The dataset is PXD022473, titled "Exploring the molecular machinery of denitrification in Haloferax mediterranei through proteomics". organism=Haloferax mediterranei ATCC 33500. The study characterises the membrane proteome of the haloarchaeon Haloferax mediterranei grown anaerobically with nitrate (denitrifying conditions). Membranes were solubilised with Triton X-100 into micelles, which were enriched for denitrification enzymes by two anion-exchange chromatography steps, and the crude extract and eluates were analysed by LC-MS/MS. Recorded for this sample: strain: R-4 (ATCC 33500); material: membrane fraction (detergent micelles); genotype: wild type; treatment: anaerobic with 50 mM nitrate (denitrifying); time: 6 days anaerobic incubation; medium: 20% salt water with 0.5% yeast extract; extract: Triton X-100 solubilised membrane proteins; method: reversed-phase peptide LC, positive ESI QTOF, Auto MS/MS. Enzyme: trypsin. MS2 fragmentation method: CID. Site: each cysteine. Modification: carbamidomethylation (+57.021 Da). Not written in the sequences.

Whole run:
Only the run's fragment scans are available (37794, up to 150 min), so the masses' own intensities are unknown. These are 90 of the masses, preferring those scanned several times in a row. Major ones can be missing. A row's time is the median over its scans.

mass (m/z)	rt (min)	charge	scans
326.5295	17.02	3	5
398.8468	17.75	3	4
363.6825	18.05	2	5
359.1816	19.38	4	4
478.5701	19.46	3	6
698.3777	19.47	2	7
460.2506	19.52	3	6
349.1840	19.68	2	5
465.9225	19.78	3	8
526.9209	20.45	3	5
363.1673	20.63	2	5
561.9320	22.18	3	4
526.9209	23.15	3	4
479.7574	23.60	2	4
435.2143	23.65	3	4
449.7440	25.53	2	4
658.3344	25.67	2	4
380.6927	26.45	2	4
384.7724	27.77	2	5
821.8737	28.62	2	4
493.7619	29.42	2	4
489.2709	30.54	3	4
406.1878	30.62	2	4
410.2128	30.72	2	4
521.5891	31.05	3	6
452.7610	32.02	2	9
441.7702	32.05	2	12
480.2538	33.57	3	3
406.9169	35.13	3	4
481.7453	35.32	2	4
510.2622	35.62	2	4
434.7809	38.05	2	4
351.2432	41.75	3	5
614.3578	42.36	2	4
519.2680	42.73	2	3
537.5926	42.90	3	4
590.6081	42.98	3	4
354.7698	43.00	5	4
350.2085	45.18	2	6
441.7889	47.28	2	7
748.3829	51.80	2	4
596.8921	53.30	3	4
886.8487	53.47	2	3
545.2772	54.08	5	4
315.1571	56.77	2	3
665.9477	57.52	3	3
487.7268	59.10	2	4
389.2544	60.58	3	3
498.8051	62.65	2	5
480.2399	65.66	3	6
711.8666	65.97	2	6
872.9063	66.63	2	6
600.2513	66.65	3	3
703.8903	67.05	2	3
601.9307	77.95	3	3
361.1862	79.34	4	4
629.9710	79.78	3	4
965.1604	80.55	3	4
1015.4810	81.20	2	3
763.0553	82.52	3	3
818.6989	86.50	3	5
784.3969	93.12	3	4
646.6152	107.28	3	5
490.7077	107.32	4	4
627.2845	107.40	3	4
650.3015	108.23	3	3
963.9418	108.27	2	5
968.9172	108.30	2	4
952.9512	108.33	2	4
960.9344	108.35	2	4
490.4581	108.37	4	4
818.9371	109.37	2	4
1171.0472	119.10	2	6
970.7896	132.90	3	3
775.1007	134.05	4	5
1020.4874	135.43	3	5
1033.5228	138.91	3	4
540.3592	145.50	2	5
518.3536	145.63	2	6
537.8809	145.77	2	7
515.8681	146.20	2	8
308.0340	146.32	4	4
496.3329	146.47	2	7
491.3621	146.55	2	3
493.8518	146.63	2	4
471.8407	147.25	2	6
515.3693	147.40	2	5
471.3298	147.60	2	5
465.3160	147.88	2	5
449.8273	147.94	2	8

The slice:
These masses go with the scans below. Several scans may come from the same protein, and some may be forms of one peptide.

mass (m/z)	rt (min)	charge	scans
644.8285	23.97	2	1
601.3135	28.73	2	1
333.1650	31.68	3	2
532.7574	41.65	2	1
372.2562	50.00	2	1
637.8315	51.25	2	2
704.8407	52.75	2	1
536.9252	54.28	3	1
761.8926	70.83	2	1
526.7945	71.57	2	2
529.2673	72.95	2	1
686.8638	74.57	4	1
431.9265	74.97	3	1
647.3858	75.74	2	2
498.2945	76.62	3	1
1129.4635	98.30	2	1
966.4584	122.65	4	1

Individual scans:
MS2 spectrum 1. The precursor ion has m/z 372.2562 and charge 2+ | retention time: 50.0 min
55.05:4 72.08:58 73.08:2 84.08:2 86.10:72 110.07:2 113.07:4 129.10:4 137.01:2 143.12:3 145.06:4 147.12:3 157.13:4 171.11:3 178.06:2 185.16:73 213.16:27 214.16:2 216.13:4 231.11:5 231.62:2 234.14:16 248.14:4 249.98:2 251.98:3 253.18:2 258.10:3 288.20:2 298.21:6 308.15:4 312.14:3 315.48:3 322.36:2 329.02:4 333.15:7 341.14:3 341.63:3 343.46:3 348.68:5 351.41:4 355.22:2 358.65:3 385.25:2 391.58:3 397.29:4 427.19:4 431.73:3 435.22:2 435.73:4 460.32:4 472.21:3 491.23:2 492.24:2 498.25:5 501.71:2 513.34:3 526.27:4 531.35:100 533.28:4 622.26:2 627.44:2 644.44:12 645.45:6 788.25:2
Peak assignments: 72.08 (imm V), 73.08 (imm V isotope), 84.08 (imm K-NH3), 86.10 (imm L/I), 129.10 (y1-H2O), 147.12 (y1), 185.16 (a2), 213.16 (b2), 385.25 (int. ALLS), 397.29 (b4), 513.34 (y5-H2O), 531.35 (y5), 644.44 (y6)
Proposed peptide: VIALLSK [fairly confident]
Source protein: acetyl-CoA C-acyltransferase (paaJ, I3R638)

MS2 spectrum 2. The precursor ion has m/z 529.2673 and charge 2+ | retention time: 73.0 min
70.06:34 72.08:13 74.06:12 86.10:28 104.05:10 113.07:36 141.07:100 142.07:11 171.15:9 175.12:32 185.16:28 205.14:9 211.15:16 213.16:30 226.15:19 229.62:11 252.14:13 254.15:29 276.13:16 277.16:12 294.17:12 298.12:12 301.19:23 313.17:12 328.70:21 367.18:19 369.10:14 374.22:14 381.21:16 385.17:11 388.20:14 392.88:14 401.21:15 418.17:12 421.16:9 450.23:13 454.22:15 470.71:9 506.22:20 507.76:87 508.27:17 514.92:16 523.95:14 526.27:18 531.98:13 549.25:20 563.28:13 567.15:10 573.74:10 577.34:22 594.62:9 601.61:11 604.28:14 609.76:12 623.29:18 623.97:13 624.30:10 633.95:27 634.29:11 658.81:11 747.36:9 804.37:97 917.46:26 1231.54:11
Peak assignments: 70.06 (imm P), 72.08 (imm V), 86.10 (imm L/I), 113.07 (a1), 141.07 (b1), 142.07 (b1 isotope), 175.12 (y1), 226.15 (a2), 254.15 (b2), 401.21 (b3), 450.23 (y7-H2O^2), 508.27 (y4-H2O), 526.27 (y4), 804.37 (y6), 917.46 (y7)
Proposed peptide: (carb)-PLFMDVHR [leaning]
Source protein: DUF4242 domain-containing protein (C439_17988, M0IN12), if the peptide is right

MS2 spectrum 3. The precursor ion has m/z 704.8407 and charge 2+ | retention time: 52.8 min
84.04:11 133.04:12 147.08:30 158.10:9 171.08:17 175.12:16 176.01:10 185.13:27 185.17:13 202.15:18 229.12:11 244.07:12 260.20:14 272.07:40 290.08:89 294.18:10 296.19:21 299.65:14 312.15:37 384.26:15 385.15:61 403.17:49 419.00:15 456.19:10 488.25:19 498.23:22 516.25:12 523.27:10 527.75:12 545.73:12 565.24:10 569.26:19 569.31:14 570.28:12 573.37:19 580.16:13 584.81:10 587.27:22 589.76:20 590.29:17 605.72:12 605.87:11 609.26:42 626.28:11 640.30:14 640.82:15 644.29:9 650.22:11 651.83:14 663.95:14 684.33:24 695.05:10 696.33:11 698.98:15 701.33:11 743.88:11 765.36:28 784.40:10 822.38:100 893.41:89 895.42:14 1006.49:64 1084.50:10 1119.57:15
Peak assignments: 175.12 (y1), 185.13 (int. IA), 229.12 (int. VE), 272.07 (b2-H2O), 290.08 (b2), 385.15 (b3-H2O), 403.17 (b3), 488.25 (a4), 498.23 (b4-H2O), 516.25 (b4), 587.27 (b5), 609.26 (y5), 640.30 (y12^2), 696.33 (prec-NH3^2), 701.33 (b7), 765.36 (y7), 822.38 (y8), 893.41 (y9), 1006.49 (y10), 1119.57 (y11)
Proposed peptide: ECIIAGGVESMSR [fairly confident]
Source protein: acetyl-CoA C-acyltransferase (paaJ, I3R638)

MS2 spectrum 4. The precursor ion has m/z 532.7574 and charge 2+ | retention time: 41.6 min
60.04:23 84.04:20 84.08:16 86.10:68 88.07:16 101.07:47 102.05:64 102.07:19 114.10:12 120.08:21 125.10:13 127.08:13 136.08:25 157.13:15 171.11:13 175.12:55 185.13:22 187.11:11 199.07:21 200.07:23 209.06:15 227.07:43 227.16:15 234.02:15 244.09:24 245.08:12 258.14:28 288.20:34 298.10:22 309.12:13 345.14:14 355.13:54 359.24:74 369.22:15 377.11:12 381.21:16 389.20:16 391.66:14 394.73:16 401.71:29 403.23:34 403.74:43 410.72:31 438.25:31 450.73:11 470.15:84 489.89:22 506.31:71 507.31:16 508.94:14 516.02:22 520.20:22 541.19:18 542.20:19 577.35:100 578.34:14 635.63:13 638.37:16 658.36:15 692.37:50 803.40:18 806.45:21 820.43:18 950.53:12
Peak assignments: 84.04 (imm E-H2O), 86.10 (imm L/I), 102.05 (a1), 120.08 (imm F), 175.12 (y1), 185.13 (int. AL), 227.07 (b2-H2O), 244.09 (int. DQ), 245.08 (b2), 288.20 (y2), 345.14 (a3), 355.13 (b3-H2O), 359.24 (y3), 401.71 (y7-H2O^2), 410.72 (y7^2), 470.15 (b4-H2O), 506.31 (y4), 541.19 (b5-H2O), 577.35 (y5), 692.37 (y6), 803.40 (y7-NH3), 820.43 (y7)
Proposed peptide: EDQDAFALR [confident]
Source protein: acetyl-CoA C-acyltransferase (paaJ, I3R638)

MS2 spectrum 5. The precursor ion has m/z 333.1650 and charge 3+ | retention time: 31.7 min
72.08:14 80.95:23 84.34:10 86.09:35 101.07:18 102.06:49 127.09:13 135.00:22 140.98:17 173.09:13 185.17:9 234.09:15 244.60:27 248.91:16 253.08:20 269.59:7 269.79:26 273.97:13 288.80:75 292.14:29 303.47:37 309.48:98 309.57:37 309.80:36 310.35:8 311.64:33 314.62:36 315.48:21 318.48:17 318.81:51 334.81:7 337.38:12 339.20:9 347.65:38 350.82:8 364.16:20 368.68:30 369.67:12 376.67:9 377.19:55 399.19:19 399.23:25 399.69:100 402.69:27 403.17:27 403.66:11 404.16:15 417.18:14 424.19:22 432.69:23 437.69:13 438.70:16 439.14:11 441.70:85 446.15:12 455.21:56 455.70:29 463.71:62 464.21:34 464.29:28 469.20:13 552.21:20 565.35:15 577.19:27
Peak assignments: nothing assigned
Proposed peptide: unassigned

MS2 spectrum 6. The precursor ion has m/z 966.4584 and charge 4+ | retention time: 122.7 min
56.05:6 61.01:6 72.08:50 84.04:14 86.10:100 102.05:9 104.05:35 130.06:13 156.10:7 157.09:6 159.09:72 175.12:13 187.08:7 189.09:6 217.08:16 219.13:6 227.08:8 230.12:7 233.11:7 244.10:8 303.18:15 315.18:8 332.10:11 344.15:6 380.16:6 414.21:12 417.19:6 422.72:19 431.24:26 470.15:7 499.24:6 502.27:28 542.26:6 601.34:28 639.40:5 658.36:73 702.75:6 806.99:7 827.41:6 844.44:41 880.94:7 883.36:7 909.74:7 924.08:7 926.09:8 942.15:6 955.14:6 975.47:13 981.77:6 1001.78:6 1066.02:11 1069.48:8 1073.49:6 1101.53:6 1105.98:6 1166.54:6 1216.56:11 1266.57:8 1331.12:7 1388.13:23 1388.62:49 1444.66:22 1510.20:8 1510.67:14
Peak assignments: 72.08 (imm V), 84.04 (imm E-H2O), 86.10 (imm L/I), 102.05 (imm E), 104.05 (imm M), 157.09 (int. GV), 159.09 (imm W), 175.12 (y1), 189.09 (a2), 217.08 (b2), 303.18 (y2), 332.10 (b3), 414.21 (y3-NH3), 422.72 (y7^2), 431.24 (y3), 502.27 (y4), 601.34 (y5), 658.36 (y6), 827.41 (y7-NH3), 844.44 (y7), 975.47 (y8), 1066.02 (b19^2), 1101.53 (b20^2), 1216.56 (b22^2), 1388.13 (b25^2), 1388.62 (b25^2 isotope), 1444.66 (b26^2), 1510.20 (b27^2)
Proposed peptide: SEDLSVALIDHILDEHDVEADDVEDLMWGVAQQR [fairly confident]
Source protein: acetyl-CoA C-acyltransferase (paaJ, I3R638)

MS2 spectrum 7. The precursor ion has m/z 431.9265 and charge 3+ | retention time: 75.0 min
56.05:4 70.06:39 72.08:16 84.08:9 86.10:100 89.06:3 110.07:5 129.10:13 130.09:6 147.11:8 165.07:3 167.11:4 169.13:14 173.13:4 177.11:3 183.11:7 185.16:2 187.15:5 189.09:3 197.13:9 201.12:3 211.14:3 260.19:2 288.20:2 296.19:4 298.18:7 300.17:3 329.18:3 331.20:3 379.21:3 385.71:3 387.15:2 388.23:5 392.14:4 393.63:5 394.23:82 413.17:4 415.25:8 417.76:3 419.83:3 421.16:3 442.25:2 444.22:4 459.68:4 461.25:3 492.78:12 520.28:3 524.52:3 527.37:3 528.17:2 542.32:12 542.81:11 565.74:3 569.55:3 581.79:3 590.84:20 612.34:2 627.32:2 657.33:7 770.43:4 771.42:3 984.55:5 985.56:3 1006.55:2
Peak assignments: 70.06 (imm P), 72.08 (imm V), 84.08 (imm K-NH3), 86.10 (imm L/I), 110.07 (imm H), 129.10 (y1-H2O), 130.09 (y1-NH3), 147.11 (y1), 197.13 (int. PV), 201.12 (int. VT), 211.14 (b2), 260.19 (y2), 329.18 (y5^2), 385.71 (y6^2), 394.23 (y10^3), 442.25 (y7^2), 492.78 (y8^2), 520.28 (y4), 542.32 (y9^2), 590.84 (y10^2), 657.33 (y5), 770.43 (y6), 984.55 (y8)
Proposed peptide: LPVTLIHEMIK [confident]
Source protein: acetyl-CoA C-acyltransferase (paaJ, I3R638)

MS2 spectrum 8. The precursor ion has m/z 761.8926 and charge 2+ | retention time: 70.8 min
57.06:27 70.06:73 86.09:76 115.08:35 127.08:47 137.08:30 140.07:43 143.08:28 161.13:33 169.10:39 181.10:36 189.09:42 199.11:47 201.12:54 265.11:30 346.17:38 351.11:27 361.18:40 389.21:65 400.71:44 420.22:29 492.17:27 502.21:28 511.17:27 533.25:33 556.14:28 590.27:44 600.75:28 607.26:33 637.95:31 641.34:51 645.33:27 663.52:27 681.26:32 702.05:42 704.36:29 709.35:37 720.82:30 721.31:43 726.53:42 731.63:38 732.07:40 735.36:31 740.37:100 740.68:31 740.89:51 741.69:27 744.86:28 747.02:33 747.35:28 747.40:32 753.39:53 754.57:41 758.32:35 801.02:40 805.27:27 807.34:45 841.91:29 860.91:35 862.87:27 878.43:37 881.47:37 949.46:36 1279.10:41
Peak assignments: 70.06 (imm P), 181.10 (b2-H2O), 199.11 (b2), 346.17 (b3), 389.21 (y3), 645.33 (b6), 878.43 (y8), 949.46 (y9)
Proposed peptide: TPFGK(carb)AGGVFEDVR [tentative]
Source protein: acetyl-CoA C-acyltransferase (paaJ, I3R638), if the peptide is right

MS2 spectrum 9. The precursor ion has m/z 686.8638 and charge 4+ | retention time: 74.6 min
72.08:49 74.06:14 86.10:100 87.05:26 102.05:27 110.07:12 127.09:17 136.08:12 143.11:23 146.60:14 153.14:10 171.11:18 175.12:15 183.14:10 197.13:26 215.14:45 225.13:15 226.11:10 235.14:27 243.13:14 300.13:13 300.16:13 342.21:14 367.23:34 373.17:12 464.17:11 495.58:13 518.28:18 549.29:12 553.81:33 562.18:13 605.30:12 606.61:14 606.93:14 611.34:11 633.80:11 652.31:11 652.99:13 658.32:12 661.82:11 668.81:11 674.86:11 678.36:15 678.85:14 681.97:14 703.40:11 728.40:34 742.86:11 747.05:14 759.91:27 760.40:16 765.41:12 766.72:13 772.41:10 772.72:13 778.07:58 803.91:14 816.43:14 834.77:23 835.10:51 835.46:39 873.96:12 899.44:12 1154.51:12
Peak assignments: 72.08 (imm V), 86.10 (imm L/I), 87.05 (imm N), 110.07 (imm H), 175.12 (y1), 215.14 (a2), 225.13 (b2-H2O), 243.13 (b2), 300.13 (int. NGGA), 300.16 (b3), 373.17 (int. EDK), 518.28 (y11^2), 553.81 (y12^2), 605.30 (b11-NH3^2), 661.82 (b12-H2O^2), 728.40 (y8), 759.91 (y17^2), 778.07 (y24^3), 834.77 (y26^3), 835.10 (y26^3 isotope)
Proposed peptide: ELGIDEDKLNVNGGAIALGHPLGASGAR [fairly confident]
Source protein: acetyl-CoA C-acyltransferase (paaJ, I3R638)

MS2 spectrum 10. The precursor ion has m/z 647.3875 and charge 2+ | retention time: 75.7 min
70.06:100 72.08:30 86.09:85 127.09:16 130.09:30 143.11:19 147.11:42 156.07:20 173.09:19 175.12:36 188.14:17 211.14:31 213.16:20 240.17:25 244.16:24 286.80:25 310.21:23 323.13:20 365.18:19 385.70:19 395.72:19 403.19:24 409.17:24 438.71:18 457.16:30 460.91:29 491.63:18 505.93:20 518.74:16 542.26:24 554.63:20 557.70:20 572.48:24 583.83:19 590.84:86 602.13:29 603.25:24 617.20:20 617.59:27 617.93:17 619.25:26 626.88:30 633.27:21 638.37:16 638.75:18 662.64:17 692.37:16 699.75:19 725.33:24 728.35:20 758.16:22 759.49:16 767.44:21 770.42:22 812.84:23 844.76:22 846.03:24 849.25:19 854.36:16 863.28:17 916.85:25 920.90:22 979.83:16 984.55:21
The same neutral mass as scan 7, at another charge. Recurring here: that scan's b2, y1, y6, y8 and y10^2.
Peak assignments: 70.06 (imm P), 72.08 (imm V), 86.09 (imm L/I), 130.09 (y1-NH3), 147.11 (y1), 211.14 (b2), 310.21 (b3), 590.84 (y10^2), 638.37 (prec-H2O^2), 770.42 (y6), 984.55 (y8)
Proposed peptide: LPVTLIHEMIK [confident]
Source protein: acetyl-CoA C-acyltransferase (paaJ, I3R638)

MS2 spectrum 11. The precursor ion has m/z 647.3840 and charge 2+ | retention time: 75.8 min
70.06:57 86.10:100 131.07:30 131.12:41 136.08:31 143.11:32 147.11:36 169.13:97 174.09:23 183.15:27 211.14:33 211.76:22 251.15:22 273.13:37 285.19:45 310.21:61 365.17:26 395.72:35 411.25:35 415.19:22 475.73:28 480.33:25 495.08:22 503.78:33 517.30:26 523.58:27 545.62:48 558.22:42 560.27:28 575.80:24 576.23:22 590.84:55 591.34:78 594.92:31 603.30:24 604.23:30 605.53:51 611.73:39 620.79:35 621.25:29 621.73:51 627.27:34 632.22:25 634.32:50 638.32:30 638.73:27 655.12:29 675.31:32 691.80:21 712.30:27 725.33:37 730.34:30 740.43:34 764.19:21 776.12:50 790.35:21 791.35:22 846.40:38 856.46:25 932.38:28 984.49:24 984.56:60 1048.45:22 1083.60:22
The same neutral mass as scan 7, in a different charge state. Shared peaks include that scan's b2, y1, y8 and y10^2.
Peak assignments: 70.06 (imm P), 86.10 (imm L/I), 147.11 (y1), 183.15 (a2), 211.14 (b2), 310.21 (b3), 411.25 (b4), 590.84 (y10^2), 591.34 (y10^2 isotope), 984.56 (y8), 1083.60 (y9)
Proposed peptide: LPVTLIHEMIK [confident]
Source protein: acetyl-CoA C-acyltransferase (paaJ, I3R638)

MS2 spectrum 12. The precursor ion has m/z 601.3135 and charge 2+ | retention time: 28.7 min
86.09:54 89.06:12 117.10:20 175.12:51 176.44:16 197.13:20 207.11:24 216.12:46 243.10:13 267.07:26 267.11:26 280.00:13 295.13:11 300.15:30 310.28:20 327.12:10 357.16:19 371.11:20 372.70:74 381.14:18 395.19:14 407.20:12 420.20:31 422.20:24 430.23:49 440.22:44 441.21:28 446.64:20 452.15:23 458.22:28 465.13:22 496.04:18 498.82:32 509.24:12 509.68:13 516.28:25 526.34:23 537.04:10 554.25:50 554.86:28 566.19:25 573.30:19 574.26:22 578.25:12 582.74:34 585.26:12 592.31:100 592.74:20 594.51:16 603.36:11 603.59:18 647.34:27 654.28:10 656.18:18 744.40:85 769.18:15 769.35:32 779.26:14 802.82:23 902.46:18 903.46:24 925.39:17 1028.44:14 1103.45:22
Peak assignments: 86.09 (imm L/I), 175.12 (y1), 300.15 (b3), 372.70 (y7^2), 430.23 (a5), 440.22 (b5-H2O), 458.22 (b5), 573.30 (y5-NH3), 592.31 (prec-H2O^2), 647.34 (y6), 744.40 (y7), 902.46 (y9)
Proposed peptide: LGEGTPGTSINR [fairly confident]
Source protein: acetyl-CoA C-acyltransferase (paaJ, I3R638)

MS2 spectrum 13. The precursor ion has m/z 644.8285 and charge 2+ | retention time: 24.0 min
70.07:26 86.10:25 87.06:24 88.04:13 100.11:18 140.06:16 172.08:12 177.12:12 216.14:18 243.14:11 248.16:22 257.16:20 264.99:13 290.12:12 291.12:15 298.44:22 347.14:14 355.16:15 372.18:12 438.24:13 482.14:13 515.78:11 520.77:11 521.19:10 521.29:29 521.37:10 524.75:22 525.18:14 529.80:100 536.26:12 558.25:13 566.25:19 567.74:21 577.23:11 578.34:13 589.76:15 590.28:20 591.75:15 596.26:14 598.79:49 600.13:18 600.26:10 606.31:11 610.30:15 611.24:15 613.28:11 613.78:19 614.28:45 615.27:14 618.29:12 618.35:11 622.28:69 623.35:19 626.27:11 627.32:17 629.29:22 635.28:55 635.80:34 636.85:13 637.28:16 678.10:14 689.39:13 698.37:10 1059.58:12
Peak assignments: nothing assigned
Proposed peptide: no peptide assigned

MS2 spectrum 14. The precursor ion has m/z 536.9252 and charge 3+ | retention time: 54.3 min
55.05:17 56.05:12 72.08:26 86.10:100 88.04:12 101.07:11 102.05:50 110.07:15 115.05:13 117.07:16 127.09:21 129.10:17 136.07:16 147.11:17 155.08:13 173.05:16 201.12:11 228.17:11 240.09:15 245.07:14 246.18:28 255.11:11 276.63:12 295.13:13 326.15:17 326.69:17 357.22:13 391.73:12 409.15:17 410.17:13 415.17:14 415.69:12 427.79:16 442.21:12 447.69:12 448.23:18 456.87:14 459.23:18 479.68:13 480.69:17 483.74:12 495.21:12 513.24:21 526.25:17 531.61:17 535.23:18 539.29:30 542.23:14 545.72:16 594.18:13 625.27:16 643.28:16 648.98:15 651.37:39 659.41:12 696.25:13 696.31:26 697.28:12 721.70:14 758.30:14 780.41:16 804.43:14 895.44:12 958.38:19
Peak assignments: 72.08 (imm V), 86.10 (imm L/I), 88.04 (imm D), 102.05 (a1), 110.07 (imm H), 129.10 (y1-H2O), 136.07 (imm Y), 228.17 (y2-H2O), 246.18 (y2), 415.17 (b8^2), 448.23 (y7^2), 483.74 (y8^2), 542.23 (b5), 625.27 (b6-H2O), 643.28 (b6), 651.37 (y5), 696.31 (b7-H2O), 780.41 (y6), 895.44 (y7), 958.38 (b9)
Proposed peptide: EAHGFTADEIYEVK [fairly confident]
Source protein: DUF4242 domain-containing protein (C439_17988, M0IN12)

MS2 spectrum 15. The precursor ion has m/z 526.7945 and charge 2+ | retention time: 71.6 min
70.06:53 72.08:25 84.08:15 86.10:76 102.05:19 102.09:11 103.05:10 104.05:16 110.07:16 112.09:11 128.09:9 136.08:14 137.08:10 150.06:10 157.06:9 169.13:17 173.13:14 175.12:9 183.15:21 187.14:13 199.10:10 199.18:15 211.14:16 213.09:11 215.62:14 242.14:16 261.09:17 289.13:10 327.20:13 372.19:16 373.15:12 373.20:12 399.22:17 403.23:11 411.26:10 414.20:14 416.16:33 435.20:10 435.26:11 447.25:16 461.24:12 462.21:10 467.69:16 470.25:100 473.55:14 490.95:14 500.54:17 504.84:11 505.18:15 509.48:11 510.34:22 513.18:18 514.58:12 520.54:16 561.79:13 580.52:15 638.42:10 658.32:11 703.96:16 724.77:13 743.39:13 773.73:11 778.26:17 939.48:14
Relative to scan 11, this peptide measures about 241.18 Da lighter. The peaks in common include scan 11's b2 and b4. Moved by the same mass, divided by the ion's charge: scan 11's y10^2 to 470.25 (y8^2 here).
Peak assignments: 70.06 (imm P), 72.08 (imm V), 86.10 (imm L/I), 102.05 (imm E), 110.07 (imm H), 150.06 (y1), 183.15 (a2), 211.14 (b2), 372.19 (y6^2), 411.26 (b4), 416.16 (y3), 461.24 (y8-H2O^2), 470.25 (y8^2), 939.48 (y8)
Proposed peptide: LPVTLIHEM [confident]
Source protein: acetyl-CoA C-acyltransferase (paaJ, I3R638)

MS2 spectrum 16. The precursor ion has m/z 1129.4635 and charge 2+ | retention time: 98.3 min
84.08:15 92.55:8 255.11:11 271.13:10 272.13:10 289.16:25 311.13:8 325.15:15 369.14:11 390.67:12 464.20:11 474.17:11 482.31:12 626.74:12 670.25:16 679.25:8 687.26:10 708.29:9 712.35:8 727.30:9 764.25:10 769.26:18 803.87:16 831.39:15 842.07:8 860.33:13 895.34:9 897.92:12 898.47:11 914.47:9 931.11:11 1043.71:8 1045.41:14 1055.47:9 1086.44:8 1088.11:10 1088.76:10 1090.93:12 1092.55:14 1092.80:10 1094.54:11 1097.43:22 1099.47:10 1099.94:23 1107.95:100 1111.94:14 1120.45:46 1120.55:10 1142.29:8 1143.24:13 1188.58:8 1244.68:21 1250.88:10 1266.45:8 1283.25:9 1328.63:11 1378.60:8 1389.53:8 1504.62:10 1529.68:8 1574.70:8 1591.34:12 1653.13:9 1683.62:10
Peak assignments: nothing assigned
Proposed peptide: unidentified

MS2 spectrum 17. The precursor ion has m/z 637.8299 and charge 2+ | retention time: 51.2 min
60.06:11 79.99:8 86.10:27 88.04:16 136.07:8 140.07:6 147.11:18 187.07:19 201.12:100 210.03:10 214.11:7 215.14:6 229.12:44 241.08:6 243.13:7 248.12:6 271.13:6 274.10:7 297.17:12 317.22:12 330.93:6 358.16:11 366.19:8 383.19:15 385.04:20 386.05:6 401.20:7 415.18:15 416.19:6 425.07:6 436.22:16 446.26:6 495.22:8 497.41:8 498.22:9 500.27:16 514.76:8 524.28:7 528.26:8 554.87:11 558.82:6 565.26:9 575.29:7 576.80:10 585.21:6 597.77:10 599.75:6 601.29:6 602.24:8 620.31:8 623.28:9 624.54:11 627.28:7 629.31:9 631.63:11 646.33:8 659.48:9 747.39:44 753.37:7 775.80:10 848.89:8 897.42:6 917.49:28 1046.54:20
Peak assignments: 86.10 (imm L/I), 147.11 (y1), 187.07 (int. EG), 201.12 (a2), 215.14 (int. LT), 229.12 (b2), 317.22 (y3), 358.16 (b3), 401.20 (int. EGLT), 415.18 (b4), 446.26 (y4), 500.27 (a5), 514.76 (y10-H2O^2), 528.26 (b5), 575.29 (y5), 629.31 (b6), 646.33 (y6), 747.39 (y7), 917.49 (y9), 1046.54 (y10)
Proposed peptide: DIEGLTAEEAVK [confident]
Source protein: DUF4242 domain-containing protein (C439_17988, M0IN12)

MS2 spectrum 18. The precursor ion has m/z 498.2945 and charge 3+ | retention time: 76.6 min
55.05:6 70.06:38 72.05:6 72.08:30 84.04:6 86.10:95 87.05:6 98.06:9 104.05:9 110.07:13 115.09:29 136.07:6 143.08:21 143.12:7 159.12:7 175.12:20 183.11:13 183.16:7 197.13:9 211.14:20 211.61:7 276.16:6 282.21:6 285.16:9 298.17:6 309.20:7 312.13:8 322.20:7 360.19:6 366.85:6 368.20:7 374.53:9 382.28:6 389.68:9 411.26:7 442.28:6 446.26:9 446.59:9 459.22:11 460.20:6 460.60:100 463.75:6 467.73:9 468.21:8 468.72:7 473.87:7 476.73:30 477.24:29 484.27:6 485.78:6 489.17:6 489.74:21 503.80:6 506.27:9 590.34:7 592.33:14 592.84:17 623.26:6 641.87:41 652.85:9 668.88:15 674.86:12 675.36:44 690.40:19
Relative to scan 7, this peptide measures about 199.10 Da heavier. Shared peaks include that scan's b2. Shifted by that mass, divided by the ion's charge: scan 7's y8^2 to 592.33 (y9^2 here), y9^2 to 641.87 (y10^2 here), y10^2 to 690.40 (y11^2 here), y10^3 to 460.60 (y11^3 here).
Peak assignments: 70.06 (imm P), 72.08 (imm V), 86.10 (imm L/I), 104.05 (imm M), 110.07 (imm H), 175.12 (y1), 211.14 (b2), 298.17 (int. PVT), 360.19 (y5^2), 411.26 (b4), 442.28 (y3-NH3), 460.60 (y11^3), 590.34 (y4), 592.33 (y9^2), 641.87 (y10^2), 690.40 (y11^2)
Proposed peptide: LPVTLIHEMIK(carb)R [fairly confident]
Source protein: acetyl-CoA C-acyltransferase (paaJ, I3R638)

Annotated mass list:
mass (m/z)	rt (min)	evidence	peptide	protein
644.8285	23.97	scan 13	no label	-
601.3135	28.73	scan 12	LGEGTPGTSINR	paaJ
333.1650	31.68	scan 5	no label	-
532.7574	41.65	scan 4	EDQDAFALR	paaJ
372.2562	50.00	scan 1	VIALLSK	paaJ
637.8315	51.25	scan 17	DIEGLTAEEAVK	DUF4242 domain-containing protein (M0IN12)
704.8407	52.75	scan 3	ECIIAGGVESMSR	paaJ
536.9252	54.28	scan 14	EAHGFTADEIYEVK	DUF4242 domain-containing protein (M0IN12)
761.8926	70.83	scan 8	TPFGK(carb)AGGVFEDVR (only a guess)	paaJ, if the peptide is right
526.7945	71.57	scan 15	LPVTLIHEM	paaJ
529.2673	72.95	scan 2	(carb)-PLFMDVHR (uncertain)	DUF4242 domain-containing protein (M0IN12), if the peptide is right
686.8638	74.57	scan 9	ELGIDEDKLNVNGGAIALGHPLGASGAR	paaJ
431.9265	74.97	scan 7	LPVTLIHEMIK	paaJ
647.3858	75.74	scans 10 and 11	LPVTLIHEMIK	paaJ
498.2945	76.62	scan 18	LPVTLIHEMIK(carb)R	paaJ
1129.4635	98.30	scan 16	no label	-
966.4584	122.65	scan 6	SEDLSVALIDHILDEHDVEADDVEDLMWGVAQQR	paaJ

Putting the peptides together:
- Scans 1, 3, 4, 6, 7, 9, 10, 11, 12, 15 and 18: 9 peptides of acetyl-CoA C-acyltransferase (paaJ, I3R638). These scans cover residues 26-59, 69-87, 109-121, 163-171 and 315-354 of its 377 residues. Scan 8 may belong here too.
- Scans 14 and 17: 2 peptides of DUF4242 domain-containing protein (C439_17988, M0IN12). These scans cover residues 10-21 and 67-80 of its 83 residues. Scan 2 may belong here too.